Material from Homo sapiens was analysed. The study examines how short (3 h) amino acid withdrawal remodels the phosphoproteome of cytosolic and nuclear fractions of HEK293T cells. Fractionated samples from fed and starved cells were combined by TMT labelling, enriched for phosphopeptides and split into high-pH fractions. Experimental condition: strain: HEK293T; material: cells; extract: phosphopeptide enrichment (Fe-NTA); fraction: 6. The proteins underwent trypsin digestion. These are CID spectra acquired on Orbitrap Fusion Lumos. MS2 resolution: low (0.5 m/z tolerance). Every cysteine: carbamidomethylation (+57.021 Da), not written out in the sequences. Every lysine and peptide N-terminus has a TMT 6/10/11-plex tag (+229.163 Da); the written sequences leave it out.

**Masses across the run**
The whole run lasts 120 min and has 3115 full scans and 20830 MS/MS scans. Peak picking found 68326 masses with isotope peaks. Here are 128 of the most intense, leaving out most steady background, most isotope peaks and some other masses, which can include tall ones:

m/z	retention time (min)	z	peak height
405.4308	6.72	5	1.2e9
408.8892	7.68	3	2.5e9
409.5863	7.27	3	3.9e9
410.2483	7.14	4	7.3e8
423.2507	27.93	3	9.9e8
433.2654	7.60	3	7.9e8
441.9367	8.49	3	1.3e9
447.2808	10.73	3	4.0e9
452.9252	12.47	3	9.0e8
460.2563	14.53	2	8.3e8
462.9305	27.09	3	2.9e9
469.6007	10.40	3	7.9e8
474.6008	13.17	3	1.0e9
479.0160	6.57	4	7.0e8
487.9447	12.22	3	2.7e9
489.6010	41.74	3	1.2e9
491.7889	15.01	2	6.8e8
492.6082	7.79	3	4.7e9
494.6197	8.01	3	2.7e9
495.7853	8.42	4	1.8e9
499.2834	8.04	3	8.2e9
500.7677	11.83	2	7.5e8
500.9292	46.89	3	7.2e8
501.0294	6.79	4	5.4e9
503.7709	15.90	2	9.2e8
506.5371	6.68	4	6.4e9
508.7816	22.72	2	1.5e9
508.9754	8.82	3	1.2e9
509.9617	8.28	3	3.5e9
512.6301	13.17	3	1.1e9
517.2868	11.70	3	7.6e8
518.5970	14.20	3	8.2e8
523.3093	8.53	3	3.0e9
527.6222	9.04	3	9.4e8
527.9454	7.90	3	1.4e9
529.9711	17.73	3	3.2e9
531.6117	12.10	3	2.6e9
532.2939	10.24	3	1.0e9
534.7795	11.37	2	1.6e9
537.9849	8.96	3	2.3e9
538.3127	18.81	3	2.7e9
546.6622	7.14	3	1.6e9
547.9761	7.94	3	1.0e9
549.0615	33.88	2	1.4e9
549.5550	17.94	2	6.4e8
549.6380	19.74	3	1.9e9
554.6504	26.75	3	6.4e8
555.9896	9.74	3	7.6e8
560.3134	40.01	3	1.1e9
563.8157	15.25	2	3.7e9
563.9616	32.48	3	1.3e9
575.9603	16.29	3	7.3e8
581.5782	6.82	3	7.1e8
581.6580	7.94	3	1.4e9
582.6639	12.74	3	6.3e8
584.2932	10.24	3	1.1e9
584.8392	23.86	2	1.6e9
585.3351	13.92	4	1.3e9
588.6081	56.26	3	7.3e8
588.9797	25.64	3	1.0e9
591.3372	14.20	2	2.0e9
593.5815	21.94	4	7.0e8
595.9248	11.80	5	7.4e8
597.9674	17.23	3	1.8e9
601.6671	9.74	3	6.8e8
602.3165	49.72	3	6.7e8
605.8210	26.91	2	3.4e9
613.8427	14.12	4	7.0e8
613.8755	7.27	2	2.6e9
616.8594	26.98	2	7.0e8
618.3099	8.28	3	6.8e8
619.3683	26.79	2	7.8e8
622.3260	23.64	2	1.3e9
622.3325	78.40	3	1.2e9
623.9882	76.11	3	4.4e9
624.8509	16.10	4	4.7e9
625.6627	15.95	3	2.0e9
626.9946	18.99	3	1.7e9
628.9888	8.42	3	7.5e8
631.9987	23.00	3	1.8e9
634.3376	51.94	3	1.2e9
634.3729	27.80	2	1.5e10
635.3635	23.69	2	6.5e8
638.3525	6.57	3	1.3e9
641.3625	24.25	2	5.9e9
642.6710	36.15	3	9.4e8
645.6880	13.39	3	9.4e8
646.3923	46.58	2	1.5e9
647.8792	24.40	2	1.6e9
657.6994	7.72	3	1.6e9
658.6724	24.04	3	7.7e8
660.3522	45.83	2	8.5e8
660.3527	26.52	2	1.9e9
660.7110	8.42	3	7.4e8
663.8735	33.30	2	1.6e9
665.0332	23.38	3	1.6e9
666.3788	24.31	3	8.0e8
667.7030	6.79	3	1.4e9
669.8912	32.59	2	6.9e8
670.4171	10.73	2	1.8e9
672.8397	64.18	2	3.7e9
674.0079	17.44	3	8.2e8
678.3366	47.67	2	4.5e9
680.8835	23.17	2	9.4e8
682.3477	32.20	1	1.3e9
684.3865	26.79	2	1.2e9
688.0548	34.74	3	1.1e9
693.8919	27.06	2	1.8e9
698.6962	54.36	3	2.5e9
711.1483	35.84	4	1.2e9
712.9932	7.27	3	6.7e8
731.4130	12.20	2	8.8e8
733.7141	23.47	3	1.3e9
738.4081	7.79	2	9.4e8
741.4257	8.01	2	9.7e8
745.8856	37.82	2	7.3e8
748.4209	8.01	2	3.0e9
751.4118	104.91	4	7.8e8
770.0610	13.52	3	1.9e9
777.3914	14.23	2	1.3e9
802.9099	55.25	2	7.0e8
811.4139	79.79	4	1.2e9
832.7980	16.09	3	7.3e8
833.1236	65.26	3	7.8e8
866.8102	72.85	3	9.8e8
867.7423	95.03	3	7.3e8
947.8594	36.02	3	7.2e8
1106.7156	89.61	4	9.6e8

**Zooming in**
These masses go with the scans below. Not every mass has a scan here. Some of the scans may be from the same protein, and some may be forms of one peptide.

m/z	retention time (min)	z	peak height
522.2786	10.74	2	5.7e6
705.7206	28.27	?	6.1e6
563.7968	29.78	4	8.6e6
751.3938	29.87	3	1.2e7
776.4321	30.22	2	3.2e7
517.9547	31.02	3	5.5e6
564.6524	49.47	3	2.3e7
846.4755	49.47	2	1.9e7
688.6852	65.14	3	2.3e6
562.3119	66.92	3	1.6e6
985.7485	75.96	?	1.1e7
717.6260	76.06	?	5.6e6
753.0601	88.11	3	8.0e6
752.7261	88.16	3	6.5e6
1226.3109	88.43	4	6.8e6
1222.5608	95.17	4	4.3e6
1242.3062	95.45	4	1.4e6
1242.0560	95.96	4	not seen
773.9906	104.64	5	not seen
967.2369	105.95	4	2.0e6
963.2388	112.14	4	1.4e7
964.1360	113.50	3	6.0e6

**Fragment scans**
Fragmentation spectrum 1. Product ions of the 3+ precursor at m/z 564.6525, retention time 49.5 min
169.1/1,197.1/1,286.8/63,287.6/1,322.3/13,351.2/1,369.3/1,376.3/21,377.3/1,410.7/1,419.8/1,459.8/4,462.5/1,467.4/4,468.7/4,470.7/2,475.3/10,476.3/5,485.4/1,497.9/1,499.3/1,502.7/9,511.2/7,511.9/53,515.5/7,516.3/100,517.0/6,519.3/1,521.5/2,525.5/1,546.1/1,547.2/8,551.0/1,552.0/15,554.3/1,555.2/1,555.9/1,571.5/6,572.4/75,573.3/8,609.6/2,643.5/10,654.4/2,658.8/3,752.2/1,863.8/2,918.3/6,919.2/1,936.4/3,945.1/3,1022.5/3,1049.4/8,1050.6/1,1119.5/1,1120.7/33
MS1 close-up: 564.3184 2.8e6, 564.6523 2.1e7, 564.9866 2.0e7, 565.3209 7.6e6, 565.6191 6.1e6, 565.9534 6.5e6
Call: LNQS[Phospho]PSLAPVK
Posterior probability: 0.98
Lower-ranked matches: none found
Source protein: Activity-dependent neuroprotector homeobox protein (ADNP, Q9H2P0)
Ions assigned: 286.8 y3^2 | 322.3 y4^2 | 376.3 y1 | 377.3 y1+i | 459.8 b6-18^2 | 468.7 b6^2 | 475.3 y2 | 511.9 b8-98^2 | 516.3 b7-18^2 | 552.0 b8-18^2 | 572.4 y3 | 573.3 y3+i | 643.5 y4 | 654.4 b4-98 | 658.8 b10^2 | 936.4 b6 | 1022.5 b8-98 | 1049.4 b7 | 1050.6 b7+i | 1120.7 b8

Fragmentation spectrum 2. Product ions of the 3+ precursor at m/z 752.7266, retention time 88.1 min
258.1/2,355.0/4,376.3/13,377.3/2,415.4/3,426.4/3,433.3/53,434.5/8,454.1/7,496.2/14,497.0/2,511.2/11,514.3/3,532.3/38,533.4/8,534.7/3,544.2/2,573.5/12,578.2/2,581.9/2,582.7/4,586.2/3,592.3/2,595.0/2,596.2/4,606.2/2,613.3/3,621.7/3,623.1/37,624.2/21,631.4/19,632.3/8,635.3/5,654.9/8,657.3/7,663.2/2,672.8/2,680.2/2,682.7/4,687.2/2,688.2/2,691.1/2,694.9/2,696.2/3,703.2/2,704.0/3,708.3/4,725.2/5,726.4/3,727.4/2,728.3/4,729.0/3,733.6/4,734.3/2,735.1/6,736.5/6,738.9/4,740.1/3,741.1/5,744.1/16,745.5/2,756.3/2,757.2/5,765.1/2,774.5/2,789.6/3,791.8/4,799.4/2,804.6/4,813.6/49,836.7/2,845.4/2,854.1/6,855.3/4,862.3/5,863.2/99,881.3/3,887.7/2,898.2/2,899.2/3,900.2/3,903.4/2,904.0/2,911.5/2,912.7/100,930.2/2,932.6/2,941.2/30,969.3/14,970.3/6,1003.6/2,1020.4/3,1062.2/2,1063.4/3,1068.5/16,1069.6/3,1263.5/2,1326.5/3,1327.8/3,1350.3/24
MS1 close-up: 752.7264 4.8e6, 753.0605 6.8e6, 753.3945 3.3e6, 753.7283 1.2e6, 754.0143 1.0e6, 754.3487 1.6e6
Call: SAT[Phospho]DADVVNSGWLVVGK
Posterior probability: 0.50
Lower-ranked matches: S[Phospho]ATDADVVNSGWLVVGK (0.45)
Source protein: Golgi-specific brefeldin A-resistance guanine nucleotide exchange factor 1 (GBF1, Q92538)
Ions assigned, taking the likeliest candidate: 376.3 y1 | 377.3 y1+i | 433.3 y2 | 434.5 y2+i | 514.3 y3-18 | 532.3 y3 | 533.4 y3+i | 631.4 y4 | 632.3 y4+i | 657.3 b5-98 | 813.6 b13^2 | 863.2 b14^2 | 912.7 b15^2 | 941.2 b16^2 | 969.3 b7 | 970.3 b7+i | 1068.5 b8 | 1069.6 b8+i | 1326.5 b11

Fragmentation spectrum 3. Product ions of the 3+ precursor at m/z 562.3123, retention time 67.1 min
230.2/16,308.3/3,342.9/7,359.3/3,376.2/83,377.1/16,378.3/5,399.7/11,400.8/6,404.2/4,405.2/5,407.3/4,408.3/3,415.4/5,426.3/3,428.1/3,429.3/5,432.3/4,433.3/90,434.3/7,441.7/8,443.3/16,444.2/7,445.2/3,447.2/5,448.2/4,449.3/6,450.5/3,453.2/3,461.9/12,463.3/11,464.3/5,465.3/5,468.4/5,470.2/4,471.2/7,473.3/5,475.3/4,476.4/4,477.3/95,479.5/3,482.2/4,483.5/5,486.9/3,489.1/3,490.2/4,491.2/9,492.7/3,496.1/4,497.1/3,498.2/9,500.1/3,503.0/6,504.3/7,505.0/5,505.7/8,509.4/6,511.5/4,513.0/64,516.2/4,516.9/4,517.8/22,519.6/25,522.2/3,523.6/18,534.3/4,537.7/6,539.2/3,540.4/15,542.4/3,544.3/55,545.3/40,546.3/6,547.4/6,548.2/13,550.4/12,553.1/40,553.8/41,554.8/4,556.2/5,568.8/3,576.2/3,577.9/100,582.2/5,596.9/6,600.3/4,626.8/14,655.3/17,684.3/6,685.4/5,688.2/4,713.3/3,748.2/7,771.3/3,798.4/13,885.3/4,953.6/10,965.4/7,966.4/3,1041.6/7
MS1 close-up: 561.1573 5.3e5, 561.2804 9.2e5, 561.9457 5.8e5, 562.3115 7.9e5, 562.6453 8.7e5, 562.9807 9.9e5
Call: GEVLGLSSS[Phospho]LGK
Posterior probability: 0.90
Lower-ranked matches: GEVLGLSS[Phospho]SLGK (0.05)
Source protein: BLOC-3 complex member HPS4 (HPS4, Q9NQG7)
Ions assigned, taking the likeliest candidate: 376.2 y1 | 377.1 y1+i | 399.7 b6^2 | 433.3 y2 | 434.3 y2+i | 443.3 b7^2 | 577.9 b10-98^2 | 655.3 b11^2 | 713.3 y4 | 798.4 b6 | 1041.6 b9-98

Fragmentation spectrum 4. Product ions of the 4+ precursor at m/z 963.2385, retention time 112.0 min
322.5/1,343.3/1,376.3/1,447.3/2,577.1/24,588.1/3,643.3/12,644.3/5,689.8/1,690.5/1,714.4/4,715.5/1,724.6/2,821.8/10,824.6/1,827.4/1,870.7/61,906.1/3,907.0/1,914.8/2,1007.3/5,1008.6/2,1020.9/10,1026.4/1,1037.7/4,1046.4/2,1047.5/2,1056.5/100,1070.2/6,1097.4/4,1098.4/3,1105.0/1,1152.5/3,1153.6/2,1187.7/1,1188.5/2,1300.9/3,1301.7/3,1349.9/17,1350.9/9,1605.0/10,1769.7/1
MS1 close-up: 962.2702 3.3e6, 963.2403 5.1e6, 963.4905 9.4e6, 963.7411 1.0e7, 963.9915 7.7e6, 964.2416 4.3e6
Call: IPPMLS[Phospho]PVHVQDSTDLAPPS[Phospho]PEPPMLAPVAK
Posterior probability: 0.75
Lower-ranked matches: IPPMLSPVHVQDS[Phospho]TDLAPPS[Phospho]PEPPMLAPVAK (0.15); IPPMLSPVHVQDST[Phospho]DLAPPS[Phospho]PEPPMLAPVAK (0.05)
Source protein: Transcription initiation factor TFIID subunit 3 (TAF3, Q5VWG9)
Ions assigned, taking the likeliest candidate: 577.1 y9^2 | 643.3 y4 | 644.3 y4+i | 714.4 y5 | 715.5 y5+i | 724.6 y12-98^2 | 821.8 y13^2 or y14-98^2 | 827.4 y6 | 870.7 y14^2 | 906.1 y15^2 | 914.8 b15-98^2 | 1007.3 b17-98^2 | 1020.9 b16^2 | 1037.7 y8-18 | 1056.5 b17^2 | 1152.5 y9 | 1153.6 y9+i | 1300.9 b22-98^2 | 1349.9 b22^2

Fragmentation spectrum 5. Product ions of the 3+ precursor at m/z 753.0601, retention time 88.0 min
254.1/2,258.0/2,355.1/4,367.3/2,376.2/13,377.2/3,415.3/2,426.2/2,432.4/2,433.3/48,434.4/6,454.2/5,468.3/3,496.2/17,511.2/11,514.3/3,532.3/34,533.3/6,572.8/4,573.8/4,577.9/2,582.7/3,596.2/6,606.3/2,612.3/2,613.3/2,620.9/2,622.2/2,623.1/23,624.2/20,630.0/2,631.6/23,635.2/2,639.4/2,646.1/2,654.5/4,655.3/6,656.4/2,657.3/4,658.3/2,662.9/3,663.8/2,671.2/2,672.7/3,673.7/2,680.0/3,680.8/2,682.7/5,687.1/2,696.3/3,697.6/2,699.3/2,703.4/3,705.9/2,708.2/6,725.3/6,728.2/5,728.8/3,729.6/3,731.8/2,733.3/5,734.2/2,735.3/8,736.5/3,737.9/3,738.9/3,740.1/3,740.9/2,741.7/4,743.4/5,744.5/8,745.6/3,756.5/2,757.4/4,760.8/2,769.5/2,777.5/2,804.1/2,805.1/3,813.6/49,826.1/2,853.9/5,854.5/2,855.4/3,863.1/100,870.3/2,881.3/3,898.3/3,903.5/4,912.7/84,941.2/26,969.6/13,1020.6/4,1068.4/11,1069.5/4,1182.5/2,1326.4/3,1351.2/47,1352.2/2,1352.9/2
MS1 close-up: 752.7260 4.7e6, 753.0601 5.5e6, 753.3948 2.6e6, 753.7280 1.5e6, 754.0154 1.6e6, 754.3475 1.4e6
Call: SAT[Phospho]DADVVNSGWLVVGK at M+1
Posterior probability: 0.55
Lower-ranked matches: S[Phospho]ATDADVVNSGWLVVGK at M+1 (0.40)
Source protein: Golgi-specific brefeldin A-resistance guanine nucleotide exchange factor 1 (GBF1, Q92538)
Ions assigned, taking the likeliest candidate: 376.2 y1 | 377.2 y1+i | 433.3 y2 | 434.4 y2+i | 514.3 y3-18 | 532.3 y3 | 533.3 y3+i | 657.3 b5-98 | 658.3 b5-98+i | 744.5 y5 | 745.6 y5+i | 813.6 b13^2 | 863.1 b14^2 | 870.3 b6 | 912.7 b15^2 | 941.2 b16^2 | 969.6 y7-18 | 1068.4 b8 | 1069.5 b8+i | 1182.5 b9 | 1326.4 b11

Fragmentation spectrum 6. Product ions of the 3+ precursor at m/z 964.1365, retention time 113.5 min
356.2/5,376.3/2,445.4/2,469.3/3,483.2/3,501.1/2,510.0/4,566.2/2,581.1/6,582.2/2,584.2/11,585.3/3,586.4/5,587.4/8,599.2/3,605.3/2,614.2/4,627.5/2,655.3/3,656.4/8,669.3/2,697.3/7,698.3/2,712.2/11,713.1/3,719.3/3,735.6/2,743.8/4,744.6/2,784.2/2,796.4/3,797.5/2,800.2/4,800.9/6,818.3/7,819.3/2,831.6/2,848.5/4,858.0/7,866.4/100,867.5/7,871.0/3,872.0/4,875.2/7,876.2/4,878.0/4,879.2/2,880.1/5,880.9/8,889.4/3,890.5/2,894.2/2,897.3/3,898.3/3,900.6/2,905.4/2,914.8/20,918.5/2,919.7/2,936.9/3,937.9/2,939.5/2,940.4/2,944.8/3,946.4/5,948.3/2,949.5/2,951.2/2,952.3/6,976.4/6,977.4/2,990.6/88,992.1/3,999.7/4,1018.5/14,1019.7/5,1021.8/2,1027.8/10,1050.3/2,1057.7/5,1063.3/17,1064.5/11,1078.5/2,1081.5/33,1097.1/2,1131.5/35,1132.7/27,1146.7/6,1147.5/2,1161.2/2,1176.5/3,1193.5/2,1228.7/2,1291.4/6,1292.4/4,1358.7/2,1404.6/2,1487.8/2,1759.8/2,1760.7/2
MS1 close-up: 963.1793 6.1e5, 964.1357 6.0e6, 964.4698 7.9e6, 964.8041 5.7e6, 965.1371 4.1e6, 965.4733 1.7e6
Call: FEVNVAELPEEIDISTYIEQS[Phospho]R
Posterior probability: 0.99
Lower-ranked matches: none found
Source protein: ATP-dependent RNA helicase DDX39A (DDX39A, O00148)
Ions assigned: 483.2 y8-98^2 | 501.1 y4-98 | 581.1 y4-18 | 582.2 y4-18+i | 599.2 y4 | 605.3 b3 | 614.2 y5-98 | 712.2 y5 | 713.1 y5+i | 719.3 b4 | 743.8 b11^2 | 818.3 b5 | 819.3 b5+i | 875.2 y6 | 876.2 y6+i | 889.4 b6 | 890.5 b6+i | 914.8 b14^2 | 936.9 y15^2 | 952.3 y16-98^2 | 976.4 y7 | 977.4 y7+i | 1018.5 b7 | 1019.7 b7+i | 1027.8 y17-18^2 | 1063.3 y8 | 1064.5 y8+i | 1078.5 y9-98 | 1081.5 b17-18^2 | 1131.5 b8 | 1132.7 b8+i | 1176.5 y9 | 1193.5 y10-98 | 1291.4 y10 | 1292.4 y10+i | 1759.8 y14 | 1760.7 y14+i

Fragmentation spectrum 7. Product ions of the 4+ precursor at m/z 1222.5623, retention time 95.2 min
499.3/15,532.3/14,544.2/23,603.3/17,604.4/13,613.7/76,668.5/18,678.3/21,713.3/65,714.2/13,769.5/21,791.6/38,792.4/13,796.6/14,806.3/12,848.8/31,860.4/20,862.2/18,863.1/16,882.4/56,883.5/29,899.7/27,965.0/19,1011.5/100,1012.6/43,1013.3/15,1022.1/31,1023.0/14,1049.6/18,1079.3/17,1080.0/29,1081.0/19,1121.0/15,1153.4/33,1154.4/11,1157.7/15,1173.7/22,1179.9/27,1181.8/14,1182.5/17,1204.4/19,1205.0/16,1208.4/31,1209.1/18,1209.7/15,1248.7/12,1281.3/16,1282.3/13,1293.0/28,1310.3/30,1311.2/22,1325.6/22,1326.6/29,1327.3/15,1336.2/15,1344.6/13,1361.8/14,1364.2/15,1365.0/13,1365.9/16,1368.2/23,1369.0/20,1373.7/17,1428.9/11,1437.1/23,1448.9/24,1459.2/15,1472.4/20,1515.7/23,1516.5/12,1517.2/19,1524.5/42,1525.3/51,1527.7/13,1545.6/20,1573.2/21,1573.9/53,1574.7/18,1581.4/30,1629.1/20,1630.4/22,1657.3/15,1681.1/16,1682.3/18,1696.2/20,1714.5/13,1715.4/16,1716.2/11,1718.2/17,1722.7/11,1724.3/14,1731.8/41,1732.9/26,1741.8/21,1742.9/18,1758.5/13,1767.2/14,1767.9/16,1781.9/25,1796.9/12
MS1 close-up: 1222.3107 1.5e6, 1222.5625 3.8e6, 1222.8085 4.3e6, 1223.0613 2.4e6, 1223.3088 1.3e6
Call: LSNPQIEWQNSTIDS[Phospho]EDGEQFDNMTDGVAEPMHGSLAGVK at M+2
Posterior probability: 0.45
Lower-ranked matches: LSNPQIEWQNS[Phospho]TIDSEDGEQFDNMTDGVAEPMHGSLAGVK at M+2 (0.20); LSNPQIEWQNST[Phospho]IDSEDGEQFDNMTDGVAEPMHGSLAGVK at M+2 (0.15); LSNPQIEWQN[Deamidated]STIDS[Phospho]EDGEQFDNMTDGVAEPMHGSLAGVK at M+1 (0.05)
Source protein: Activity-dependent neuroprotector homeobox protein (ADNP, Q9H2P0)
Ions assigned, taking the likeliest candidate: 499.3 y8^2 | 532.3 y3 | 544.2 b3 | 603.3 y4 | 713.3 y12^2 | 791.6 y14^2 | 848.8 y15^2 or y22-18^3 | 860.4 y7 | 882.4 b6 | 883.5 b6+i | 1011.5 b7 | 1012.6 b7+i | 1022.1 y18^2 | 1153.4 y20^2 | 1310.3 y23^2 | 1325.6 b9 | 1515.7 y26^2 | 1524.5 y13 | 1573.2 y27^2 | 1581.4 y14 | 1681.1 b27^2 | 1722.7 b13-18 | 1731.8 y31-98^2 | 1781.9 b30-98^2

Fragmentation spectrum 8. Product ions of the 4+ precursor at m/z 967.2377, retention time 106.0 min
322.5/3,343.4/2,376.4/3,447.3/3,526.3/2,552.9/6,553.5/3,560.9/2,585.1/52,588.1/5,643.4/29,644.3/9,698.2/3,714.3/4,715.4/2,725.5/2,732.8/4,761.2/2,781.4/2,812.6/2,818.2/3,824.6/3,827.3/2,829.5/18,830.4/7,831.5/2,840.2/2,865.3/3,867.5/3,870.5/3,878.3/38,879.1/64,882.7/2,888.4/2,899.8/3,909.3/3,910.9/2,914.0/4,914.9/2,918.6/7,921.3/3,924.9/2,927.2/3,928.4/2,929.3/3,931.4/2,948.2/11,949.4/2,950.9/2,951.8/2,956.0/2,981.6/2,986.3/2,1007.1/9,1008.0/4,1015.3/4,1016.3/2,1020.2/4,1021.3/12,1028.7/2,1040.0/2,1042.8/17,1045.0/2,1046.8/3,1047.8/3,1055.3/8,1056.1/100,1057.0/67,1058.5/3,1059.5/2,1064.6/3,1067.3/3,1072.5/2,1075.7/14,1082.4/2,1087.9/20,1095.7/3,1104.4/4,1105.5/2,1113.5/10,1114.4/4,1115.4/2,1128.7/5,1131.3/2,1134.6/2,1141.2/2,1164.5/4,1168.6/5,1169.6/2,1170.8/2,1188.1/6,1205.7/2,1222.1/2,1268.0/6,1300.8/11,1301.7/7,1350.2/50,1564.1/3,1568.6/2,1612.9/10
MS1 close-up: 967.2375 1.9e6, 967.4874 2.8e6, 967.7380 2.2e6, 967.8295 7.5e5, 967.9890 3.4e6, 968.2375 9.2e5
Call: IPPMLS[Phospho]PVHVQDSTDLAPPS[Phospho]PEPPM[Oxidation]LAPVAK
Posterior probability: 0.50
Lower-ranked matches: IPPMLSPVHVQDS[Phospho]TDLAPPS[Phospho]PEPPM[Oxidation]LAPVAK (0.35); IPPMLSPVHVQDST[Phospho]DLAPPS[Phospho]PEPPM[Oxidation]LAPVAK (0.15)
Source protein: Transcription initiation factor TFIID subunit 3 (TAF3, Q5VWG9)
Ions assigned, taking the likeliest candidate: 343.4 b1 | 376.4 y1 | 447.3 y2 | 585.1 y9^2 | 643.4 y4 | 644.3 y4+i | 829.5 y14-98^2 | 878.3 y14^2 | 914.0 y15^2 | 948.2 b6 | 1007.1 b17-98^2 | 1056.1 b17^2 | 1113.5 y19-18^2 or y19-17^2 | 1168.6 y9 | 1169.6 y9+i | 1300.8 b22-98^2

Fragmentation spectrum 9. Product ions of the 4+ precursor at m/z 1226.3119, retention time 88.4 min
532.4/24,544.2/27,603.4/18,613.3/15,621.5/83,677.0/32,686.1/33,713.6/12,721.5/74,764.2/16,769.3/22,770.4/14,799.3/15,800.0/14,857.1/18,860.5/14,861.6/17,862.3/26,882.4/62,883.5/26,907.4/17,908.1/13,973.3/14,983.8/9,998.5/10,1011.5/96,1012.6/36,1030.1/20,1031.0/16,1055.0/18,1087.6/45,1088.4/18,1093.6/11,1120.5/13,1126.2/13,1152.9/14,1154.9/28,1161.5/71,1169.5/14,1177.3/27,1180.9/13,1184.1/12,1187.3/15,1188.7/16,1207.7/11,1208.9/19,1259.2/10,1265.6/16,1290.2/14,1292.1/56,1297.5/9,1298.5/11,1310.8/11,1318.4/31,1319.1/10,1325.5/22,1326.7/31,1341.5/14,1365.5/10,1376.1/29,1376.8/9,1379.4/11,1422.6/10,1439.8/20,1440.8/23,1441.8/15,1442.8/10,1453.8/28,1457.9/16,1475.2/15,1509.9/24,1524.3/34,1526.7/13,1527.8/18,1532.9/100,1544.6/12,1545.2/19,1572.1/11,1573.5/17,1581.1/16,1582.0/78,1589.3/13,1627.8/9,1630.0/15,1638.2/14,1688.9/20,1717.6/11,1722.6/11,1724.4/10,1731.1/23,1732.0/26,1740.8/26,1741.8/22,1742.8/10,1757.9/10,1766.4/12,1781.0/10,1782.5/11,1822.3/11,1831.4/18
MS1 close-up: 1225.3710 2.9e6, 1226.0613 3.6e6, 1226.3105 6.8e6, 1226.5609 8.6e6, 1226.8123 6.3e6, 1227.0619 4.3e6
Call: LSNPQIEWQNSTIDS[Phospho]EDGEQFDNMTDGVAEPM[Oxidation]HGSLAGVK at M+1
Posterior probability: 0.30
Lower-ranked matches: LSNPQIEWQNSTIDS[Phospho]EDGEQ[Deamidated]FDNMTDGVAEPM[Oxidation]HGSLAGVK (0.25); LSNPQIEWQNSTIDS[Phospho]EDGEQFDN[Deamidated]MTDGVAEPM[Oxidation]HGSLAGVK (0.20); LSNPQIEWQN[Deamidated]STIDS[Phospho]EDGEQFDNMTDGVAEPM[Oxidation]HGSLAGVK (0.05)
Source protein: Activity-dependent neuroprotector homeobox protein (ADNP, Q9H2P0)
Ions assigned, taking the likeliest candidate: 532.4 y3 | 544.2 b3 | 603.4 y4 | 613.3 a4 | 621.5 y10^2 | 686.1 y11^2 | 721.5 y12^2 | 769.3 b5 | 770.4 b5+i | 799.3 y14^2 | 857.1 y15^2 | 860.5 y7 | 882.4 b6 | 883.5 b6+i | 1011.5 b7 | 1012.6 b7+i | 1087.6 y19^2 | 1161.5 y20^2 | 1318.4 y23^2 | 1376.1 y24^2 | 1439.8 b10 | 1526.7 b11 | 1544.6 b24^2 | 1581.1 y27^2 | 1627.8 b12 | 1638.2 y28^2 | 1740.8 b13 | 1741.8 b13+i | 1766.4 b29^2

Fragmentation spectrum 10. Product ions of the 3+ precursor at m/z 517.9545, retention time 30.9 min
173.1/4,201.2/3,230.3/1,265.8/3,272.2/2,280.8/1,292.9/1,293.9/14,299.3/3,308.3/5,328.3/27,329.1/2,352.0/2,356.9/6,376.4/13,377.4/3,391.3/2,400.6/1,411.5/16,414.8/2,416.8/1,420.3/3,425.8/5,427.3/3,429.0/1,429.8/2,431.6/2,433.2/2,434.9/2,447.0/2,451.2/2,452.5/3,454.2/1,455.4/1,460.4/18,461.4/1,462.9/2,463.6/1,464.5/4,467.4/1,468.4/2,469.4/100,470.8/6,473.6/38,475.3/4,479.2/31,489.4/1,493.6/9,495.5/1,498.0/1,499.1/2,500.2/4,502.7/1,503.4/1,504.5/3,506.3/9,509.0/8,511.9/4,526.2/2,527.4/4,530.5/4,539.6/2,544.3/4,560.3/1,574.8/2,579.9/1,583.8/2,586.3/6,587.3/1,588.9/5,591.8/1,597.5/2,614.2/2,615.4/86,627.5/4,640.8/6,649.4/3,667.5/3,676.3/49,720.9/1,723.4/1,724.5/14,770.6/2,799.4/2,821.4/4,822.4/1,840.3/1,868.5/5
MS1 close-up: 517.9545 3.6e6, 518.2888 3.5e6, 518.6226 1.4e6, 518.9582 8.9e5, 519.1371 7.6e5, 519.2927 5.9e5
Call: INSAPSS[Phospho]PIK
Posterior probability: 0.98
Lower-ranked matches: none found
Source protein: Transcription factor E2F8 (E2F8, A0AVK6)
Ions assigned: 293.9 y3^2 | 328.3 y4-98^2 | 376.4 y1 | 420.3 y6-98^2 | 434.9 b7-98^2 | 460.4 y6-18^2 | 469.4 y6^2 | 544.3 b3 | 586.3 y3 | 587.3 y3+i | 615.4 b4 | 868.5 b7-98

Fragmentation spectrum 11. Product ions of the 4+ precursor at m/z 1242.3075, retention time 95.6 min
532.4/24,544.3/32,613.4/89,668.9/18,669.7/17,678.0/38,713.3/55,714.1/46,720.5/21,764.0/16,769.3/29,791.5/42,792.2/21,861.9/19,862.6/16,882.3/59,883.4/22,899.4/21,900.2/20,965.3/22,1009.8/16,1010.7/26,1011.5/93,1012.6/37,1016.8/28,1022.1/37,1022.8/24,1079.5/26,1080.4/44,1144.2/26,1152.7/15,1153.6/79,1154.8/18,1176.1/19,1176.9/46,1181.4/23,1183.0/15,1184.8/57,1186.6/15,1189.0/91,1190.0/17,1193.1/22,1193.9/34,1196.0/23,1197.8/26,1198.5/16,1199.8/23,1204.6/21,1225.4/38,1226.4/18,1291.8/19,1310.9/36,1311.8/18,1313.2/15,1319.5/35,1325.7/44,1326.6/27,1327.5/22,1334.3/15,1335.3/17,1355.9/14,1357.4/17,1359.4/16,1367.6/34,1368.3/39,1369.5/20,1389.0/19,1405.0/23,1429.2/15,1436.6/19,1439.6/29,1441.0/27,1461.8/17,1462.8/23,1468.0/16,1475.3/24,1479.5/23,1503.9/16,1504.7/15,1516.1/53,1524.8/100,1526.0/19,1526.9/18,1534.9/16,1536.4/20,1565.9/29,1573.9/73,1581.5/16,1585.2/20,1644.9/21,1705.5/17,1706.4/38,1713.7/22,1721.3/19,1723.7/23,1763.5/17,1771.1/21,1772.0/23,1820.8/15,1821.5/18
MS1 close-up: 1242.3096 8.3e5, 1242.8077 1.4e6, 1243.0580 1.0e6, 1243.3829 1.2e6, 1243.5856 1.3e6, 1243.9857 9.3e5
Call: LSNPQIEWQNST[Phospho]IDS[Phospho]EDGEQFDNMTDGVAEPMHGSLAGVK at M+1
Posterior probability: 0.45
Lower-ranked matches: LSNPQIEWQNS[Phospho]TIDS[Phospho]EDGEQFDNMTDGVAEPMHGSLAGVK at M+1 (0.30); LSNPQIEWQNS[Phospho]T[Phospho]IDSEDGEQFDNMTDGVAEPMHGSLAGVK at M+1 (0.15)
Source protein: Activity-dependent neuroprotector homeobox protein (ADNP, Q9H2P0)
Ions assigned, taking the likeliest candidate: 532.4 y3 | 544.3 b3 | 613.4 y10^2 or a4 | 678.0 y11^2 | 713.3 y12^2 | 769.3 b5 | 791.5 y14^2 | 882.3 b6 | 883.4 b6+i | 1011.5 b7 | 1012.6 b7+i | 1022.1 y18^2 | 1079.5 y19^2 | 1197.8 b8 | 1225.4 y10 | 1226.4 y10+i | 1325.7 b9 | 1326.6 b9+i | 1367.6 y24^2 | 1439.6 b10 | 1516.1 y26^2 | 1524.8 y13 | 1721.3 b27^2 | 1820.8 b13 or y31^2

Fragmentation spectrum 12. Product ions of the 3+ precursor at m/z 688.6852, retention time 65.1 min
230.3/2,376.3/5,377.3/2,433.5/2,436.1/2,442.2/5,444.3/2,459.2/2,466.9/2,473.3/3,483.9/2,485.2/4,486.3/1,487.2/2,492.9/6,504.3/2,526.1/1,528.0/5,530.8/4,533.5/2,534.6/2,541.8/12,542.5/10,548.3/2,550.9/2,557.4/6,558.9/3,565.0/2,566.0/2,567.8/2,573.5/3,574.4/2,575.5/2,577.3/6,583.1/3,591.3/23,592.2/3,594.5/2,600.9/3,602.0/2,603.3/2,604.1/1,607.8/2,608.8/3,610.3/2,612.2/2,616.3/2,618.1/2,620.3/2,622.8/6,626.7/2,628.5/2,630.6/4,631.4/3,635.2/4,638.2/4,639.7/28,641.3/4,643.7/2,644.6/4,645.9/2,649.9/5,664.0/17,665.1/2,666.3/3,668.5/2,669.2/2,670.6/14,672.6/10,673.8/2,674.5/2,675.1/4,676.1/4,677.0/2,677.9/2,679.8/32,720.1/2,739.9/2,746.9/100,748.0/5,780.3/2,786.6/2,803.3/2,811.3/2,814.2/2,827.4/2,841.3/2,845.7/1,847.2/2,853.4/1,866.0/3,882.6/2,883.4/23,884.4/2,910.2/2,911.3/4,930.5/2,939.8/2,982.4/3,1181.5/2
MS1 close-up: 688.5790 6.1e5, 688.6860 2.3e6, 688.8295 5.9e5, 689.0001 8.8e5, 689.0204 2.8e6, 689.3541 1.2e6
Call: RWS[Phospho]TELVPEGLQSPR
Posterior probability: 0.55
Lower-ranked matches: RWST[Phospho]ELVPEGLQSPR (0.40)
Source protein: Unconventional myosin-IXa (MYO9A, B2RTY4)
Ions assigned, taking the likeliest candidate: 442.2 y8^2 | 492.9 b6-98^2 | 541.8 b6^2 | 542.5 b7-98^2 | 591.3 b7^2 or b8-98^2 | 639.7 b8^2 | 746.9 y13^2 | 883.4 y8 | 884.4 y8+i | 982.4 y9

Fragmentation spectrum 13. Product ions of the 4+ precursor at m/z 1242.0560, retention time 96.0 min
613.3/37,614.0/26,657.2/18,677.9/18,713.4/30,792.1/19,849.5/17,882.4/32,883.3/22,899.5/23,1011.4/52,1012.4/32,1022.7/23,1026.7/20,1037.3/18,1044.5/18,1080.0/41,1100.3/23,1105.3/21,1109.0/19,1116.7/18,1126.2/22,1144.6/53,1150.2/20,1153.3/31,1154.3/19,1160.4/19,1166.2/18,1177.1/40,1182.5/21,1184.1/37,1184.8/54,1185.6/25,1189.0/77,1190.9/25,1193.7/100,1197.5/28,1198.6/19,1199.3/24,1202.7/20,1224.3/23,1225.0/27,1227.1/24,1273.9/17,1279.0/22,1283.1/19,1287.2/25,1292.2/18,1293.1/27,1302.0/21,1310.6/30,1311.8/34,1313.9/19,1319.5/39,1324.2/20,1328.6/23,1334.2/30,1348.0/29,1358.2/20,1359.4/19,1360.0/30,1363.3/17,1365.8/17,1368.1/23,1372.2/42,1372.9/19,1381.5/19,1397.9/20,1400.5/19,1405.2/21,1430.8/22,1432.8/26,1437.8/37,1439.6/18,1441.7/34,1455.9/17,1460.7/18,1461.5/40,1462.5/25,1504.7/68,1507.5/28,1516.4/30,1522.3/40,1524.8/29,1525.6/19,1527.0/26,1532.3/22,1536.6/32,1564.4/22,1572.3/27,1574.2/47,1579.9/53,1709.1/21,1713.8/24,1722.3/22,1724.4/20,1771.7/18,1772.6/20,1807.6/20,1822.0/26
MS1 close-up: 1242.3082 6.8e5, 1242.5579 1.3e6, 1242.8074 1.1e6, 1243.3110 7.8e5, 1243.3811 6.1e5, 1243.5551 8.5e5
Call: LSNPQIEWQNS[Phospho]TIDS[Phospho]EDGEQFDNMTDGVAEPMHGSLAGVK
Posterior probability: 0.30
Lower-ranked matches: LSNPQIEWQNST[Phospho]IDS[Phospho]EDGEQFDNMTDGVAEPMHGSLAGVK (0.25); LSNPQIEWQNS[Phospho]T[Phospho]IDSEDGEQFDNMTDGVAEPMHGSLAGVK (0.20); LSNPQIEWQNSTIDS[Phospho]EDGEQFDNMT[Phospho]DGVAEPMHGSLAGVK (0.05)
Source protein: Activity-dependent neuroprotector homeobox protein (ADNP, Q9H2P0), if the peptide is right
Ions assigned, taking the likeliest candidate: 713.4 y12^2 | 882.4 b6 | 883.3 b6+i | 1011.4 b7 | 1012.4 b7+i | 1153.3 y20^2 | 1197.5 b8 | 1198.6 b8+i | 1310.6 y23^2 | 1368.1 y24^2 | 1439.6 b10 | 1524.8 y13 | 1525.6 y13+i | 1822.0 b30-98^2

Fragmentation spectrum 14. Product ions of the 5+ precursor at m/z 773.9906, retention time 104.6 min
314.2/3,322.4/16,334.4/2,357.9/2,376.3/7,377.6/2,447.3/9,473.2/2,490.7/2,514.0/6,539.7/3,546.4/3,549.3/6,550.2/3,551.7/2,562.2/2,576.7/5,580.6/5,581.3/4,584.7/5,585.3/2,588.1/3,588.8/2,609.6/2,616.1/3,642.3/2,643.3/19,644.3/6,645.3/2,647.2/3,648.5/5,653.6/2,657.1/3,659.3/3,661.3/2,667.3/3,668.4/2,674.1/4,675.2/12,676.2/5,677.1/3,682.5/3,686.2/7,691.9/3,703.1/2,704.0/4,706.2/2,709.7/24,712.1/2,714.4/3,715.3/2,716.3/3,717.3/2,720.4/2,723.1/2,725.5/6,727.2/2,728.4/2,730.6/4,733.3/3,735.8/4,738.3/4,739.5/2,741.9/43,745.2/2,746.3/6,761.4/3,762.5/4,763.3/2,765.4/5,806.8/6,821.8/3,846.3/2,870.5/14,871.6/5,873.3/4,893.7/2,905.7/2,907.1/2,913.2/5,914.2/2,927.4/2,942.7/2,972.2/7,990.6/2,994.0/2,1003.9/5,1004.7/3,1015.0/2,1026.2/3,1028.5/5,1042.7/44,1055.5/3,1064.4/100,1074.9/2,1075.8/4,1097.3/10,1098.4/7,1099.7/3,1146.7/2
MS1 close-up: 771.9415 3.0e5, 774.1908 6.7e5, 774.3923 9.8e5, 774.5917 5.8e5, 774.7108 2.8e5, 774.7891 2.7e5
Call: IPPM[Oxidation]LS[Phospho]PVHVQDSTDLAPPS[Phospho]PEPPMLAPVAK
Posterior probability: 0.40
Lower-ranked matches: IPPM[Oxidation]LSPVHVQDS[Phospho]TDLAPPS[Phospho]PEPPMLAPVAK (0.30); IPPM[Oxidation]LSPVHVQDST[Phospho]DLAPPS[Phospho]PEPPMLAPVAK (0.15)
Source protein: Transcription initiation factor TFIID subunit 3 (TAF3, Q5VWG9)
Ions assigned, taking the likeliest candidate: 322.4 y4^2 | 376.3 y1 | 447.3 y2 | 546.4 y3 | 643.3 y4 | 644.3 y4+i | 870.5 y14^2 or y23-98^3 | 1015.0 b17-98^2 | 1064.4 b17^2

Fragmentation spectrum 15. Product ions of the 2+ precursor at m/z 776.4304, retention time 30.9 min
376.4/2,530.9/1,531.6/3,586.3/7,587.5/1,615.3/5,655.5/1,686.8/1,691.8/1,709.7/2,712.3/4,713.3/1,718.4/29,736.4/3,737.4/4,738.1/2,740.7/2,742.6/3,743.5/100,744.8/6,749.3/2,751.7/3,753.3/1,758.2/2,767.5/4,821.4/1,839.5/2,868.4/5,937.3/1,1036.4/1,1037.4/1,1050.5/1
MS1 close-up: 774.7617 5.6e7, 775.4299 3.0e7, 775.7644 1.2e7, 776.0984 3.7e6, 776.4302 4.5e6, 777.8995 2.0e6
Call: INSAPSS[Phospho]PIK
Posterior probability: 0.90
Lower-ranked matches: none found
Source protein: Transcription factor E2F8 (E2F8, A0AVK6)
Ions assigned: 586.3 y3 | 587.5 y3+i | 615.3 b4 | 712.3 b5 | 713.3 b5+i | 736.4 y4-17 | 767.5 parent-18^2 | 839.5 y6-98 | 868.4 b7-98

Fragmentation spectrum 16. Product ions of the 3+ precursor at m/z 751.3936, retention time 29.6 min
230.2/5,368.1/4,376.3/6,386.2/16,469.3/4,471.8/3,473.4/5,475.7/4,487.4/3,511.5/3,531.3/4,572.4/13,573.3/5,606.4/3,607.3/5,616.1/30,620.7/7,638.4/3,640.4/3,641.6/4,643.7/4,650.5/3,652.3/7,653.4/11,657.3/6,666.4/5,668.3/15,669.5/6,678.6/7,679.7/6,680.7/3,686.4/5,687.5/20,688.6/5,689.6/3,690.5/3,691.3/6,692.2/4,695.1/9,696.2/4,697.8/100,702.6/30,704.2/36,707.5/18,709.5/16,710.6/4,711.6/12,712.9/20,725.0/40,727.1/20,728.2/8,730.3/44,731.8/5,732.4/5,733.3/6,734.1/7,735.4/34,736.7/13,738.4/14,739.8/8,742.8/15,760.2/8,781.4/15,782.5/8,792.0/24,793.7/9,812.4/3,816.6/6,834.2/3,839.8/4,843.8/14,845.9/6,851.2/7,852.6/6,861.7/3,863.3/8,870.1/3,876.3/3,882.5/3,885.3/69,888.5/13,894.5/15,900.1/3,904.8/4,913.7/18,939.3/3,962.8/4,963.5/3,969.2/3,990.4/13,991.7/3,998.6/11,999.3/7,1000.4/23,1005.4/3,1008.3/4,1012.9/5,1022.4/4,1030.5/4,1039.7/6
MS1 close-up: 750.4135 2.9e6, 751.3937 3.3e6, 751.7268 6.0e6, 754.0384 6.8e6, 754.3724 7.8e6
Call: VTTHIPQTPVRPET[Phospho]PNR
Posterior probability: 0.99
Lower-ranked matches: none found
Source protein: Transcription initiation factor TFIID subunit 3 (TAF3, Q5VWG9)
Ions assigned: 386.2 y3 | 469.3 y4-98 | 531.3 b3 | 668.3 b4 | 669.5 b4+i | 730.3 b11^2 | 736.7 y12^2 | 781.4 b5 | 782.5 b5+i | 843.8 b13^2 | 885.3 b14-98^2 | 913.7 y16-98^2 | 990.4 b16-98^2

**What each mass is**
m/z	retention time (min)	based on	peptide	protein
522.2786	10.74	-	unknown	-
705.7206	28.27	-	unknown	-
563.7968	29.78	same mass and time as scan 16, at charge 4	VTTHIPQTPVRPET[Phospho]PNR	TAF3
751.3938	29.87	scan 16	VTTHIPQTPVRPET[Phospho]PNR	TAF3
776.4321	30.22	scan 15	INSAPSS[Phospho]PIK	E2F8
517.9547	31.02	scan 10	INSAPSS[Phospho]PIK	E2F8
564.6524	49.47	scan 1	LNQS[Phospho]PSLAPVK	ADNP
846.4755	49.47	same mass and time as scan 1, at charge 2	LNQS[Phospho]PSLAPVK	ADNP
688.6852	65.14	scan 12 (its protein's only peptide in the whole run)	RWS[Phospho]TELVPEGLQSPR (site uncertain)	MYO9A (rests on one peptide)
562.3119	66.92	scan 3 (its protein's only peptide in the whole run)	GEVLGLSSS[Phospho]LGK (site uncertain)	HPS4 (rests on one peptide)
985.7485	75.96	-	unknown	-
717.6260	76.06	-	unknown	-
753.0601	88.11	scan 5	SAT[Phospho]DADVVNSGWLVVGK at M+1 (site uncertain)	GBF1
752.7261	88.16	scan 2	SAT[Phospho]DADVVNSGWLVVGK (site uncertain)	GBF1
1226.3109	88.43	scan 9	LSNPQIEWQNSTIDS[Phospho]EDGEQFDNMTDGVAEPM[Oxidation]HGSLAGVK at M+1 (uncertain)	ADNP
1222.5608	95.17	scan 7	LSNPQIEWQNSTIDS[Phospho]EDGEQFDNMTDGVAEPMHGSLAGVK at M+2 (modification uncertain)	ADNP
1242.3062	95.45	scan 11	LSNPQIEWQNST[Phospho]IDS[Phospho]EDGEQFDNMTDGVAEPMHGSLAGVK at M+1 (site uncertain)	ADNP
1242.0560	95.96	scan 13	LSNPQIEWQNS[Phospho]TIDS[Phospho]EDGEQFDNMTDGVAEPMHGSLAGVK (only a guess)	ADNP, if the peptide is right
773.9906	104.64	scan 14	IPPM[Oxidation]LS[Phospho]PVHVQDSTDLAPPS[Phospho]PEPPMLAPVAK (site uncertain)	TAF3
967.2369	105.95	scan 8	IPPMLS[Phospho]PVHVQDSTDLAPPS[Phospho]PEPPM[Oxidation]LAPVAK (site uncertain)	TAF3
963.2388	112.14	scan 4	IPPMLS[Phospho]PVHVQDSTDLAPPS[Phospho]PEPPMLAPVAK (site uncertain)	TAF3
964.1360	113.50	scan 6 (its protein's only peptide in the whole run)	FEVNVAELPEEIDISTYIEQS[Phospho]R	DDX39A (rests on one peptide)

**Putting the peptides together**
- Scans 1, 7, 9 and 11: 2 peptides of Activity-dependent neuroprotector homeobox protein (ADNP, Q9H2P0). These scans cover residues 706-716 and 1057-1096 of its 1102 residues. Scan 13 may belong here too.
- Scans 4, 8, 14 and 16: 2 peptides of Transcription initiation factor TFIID subunit 3 (TAF3, Q5VWG9). These scans cover residues 224-254 and 326-342 of its 929 residues.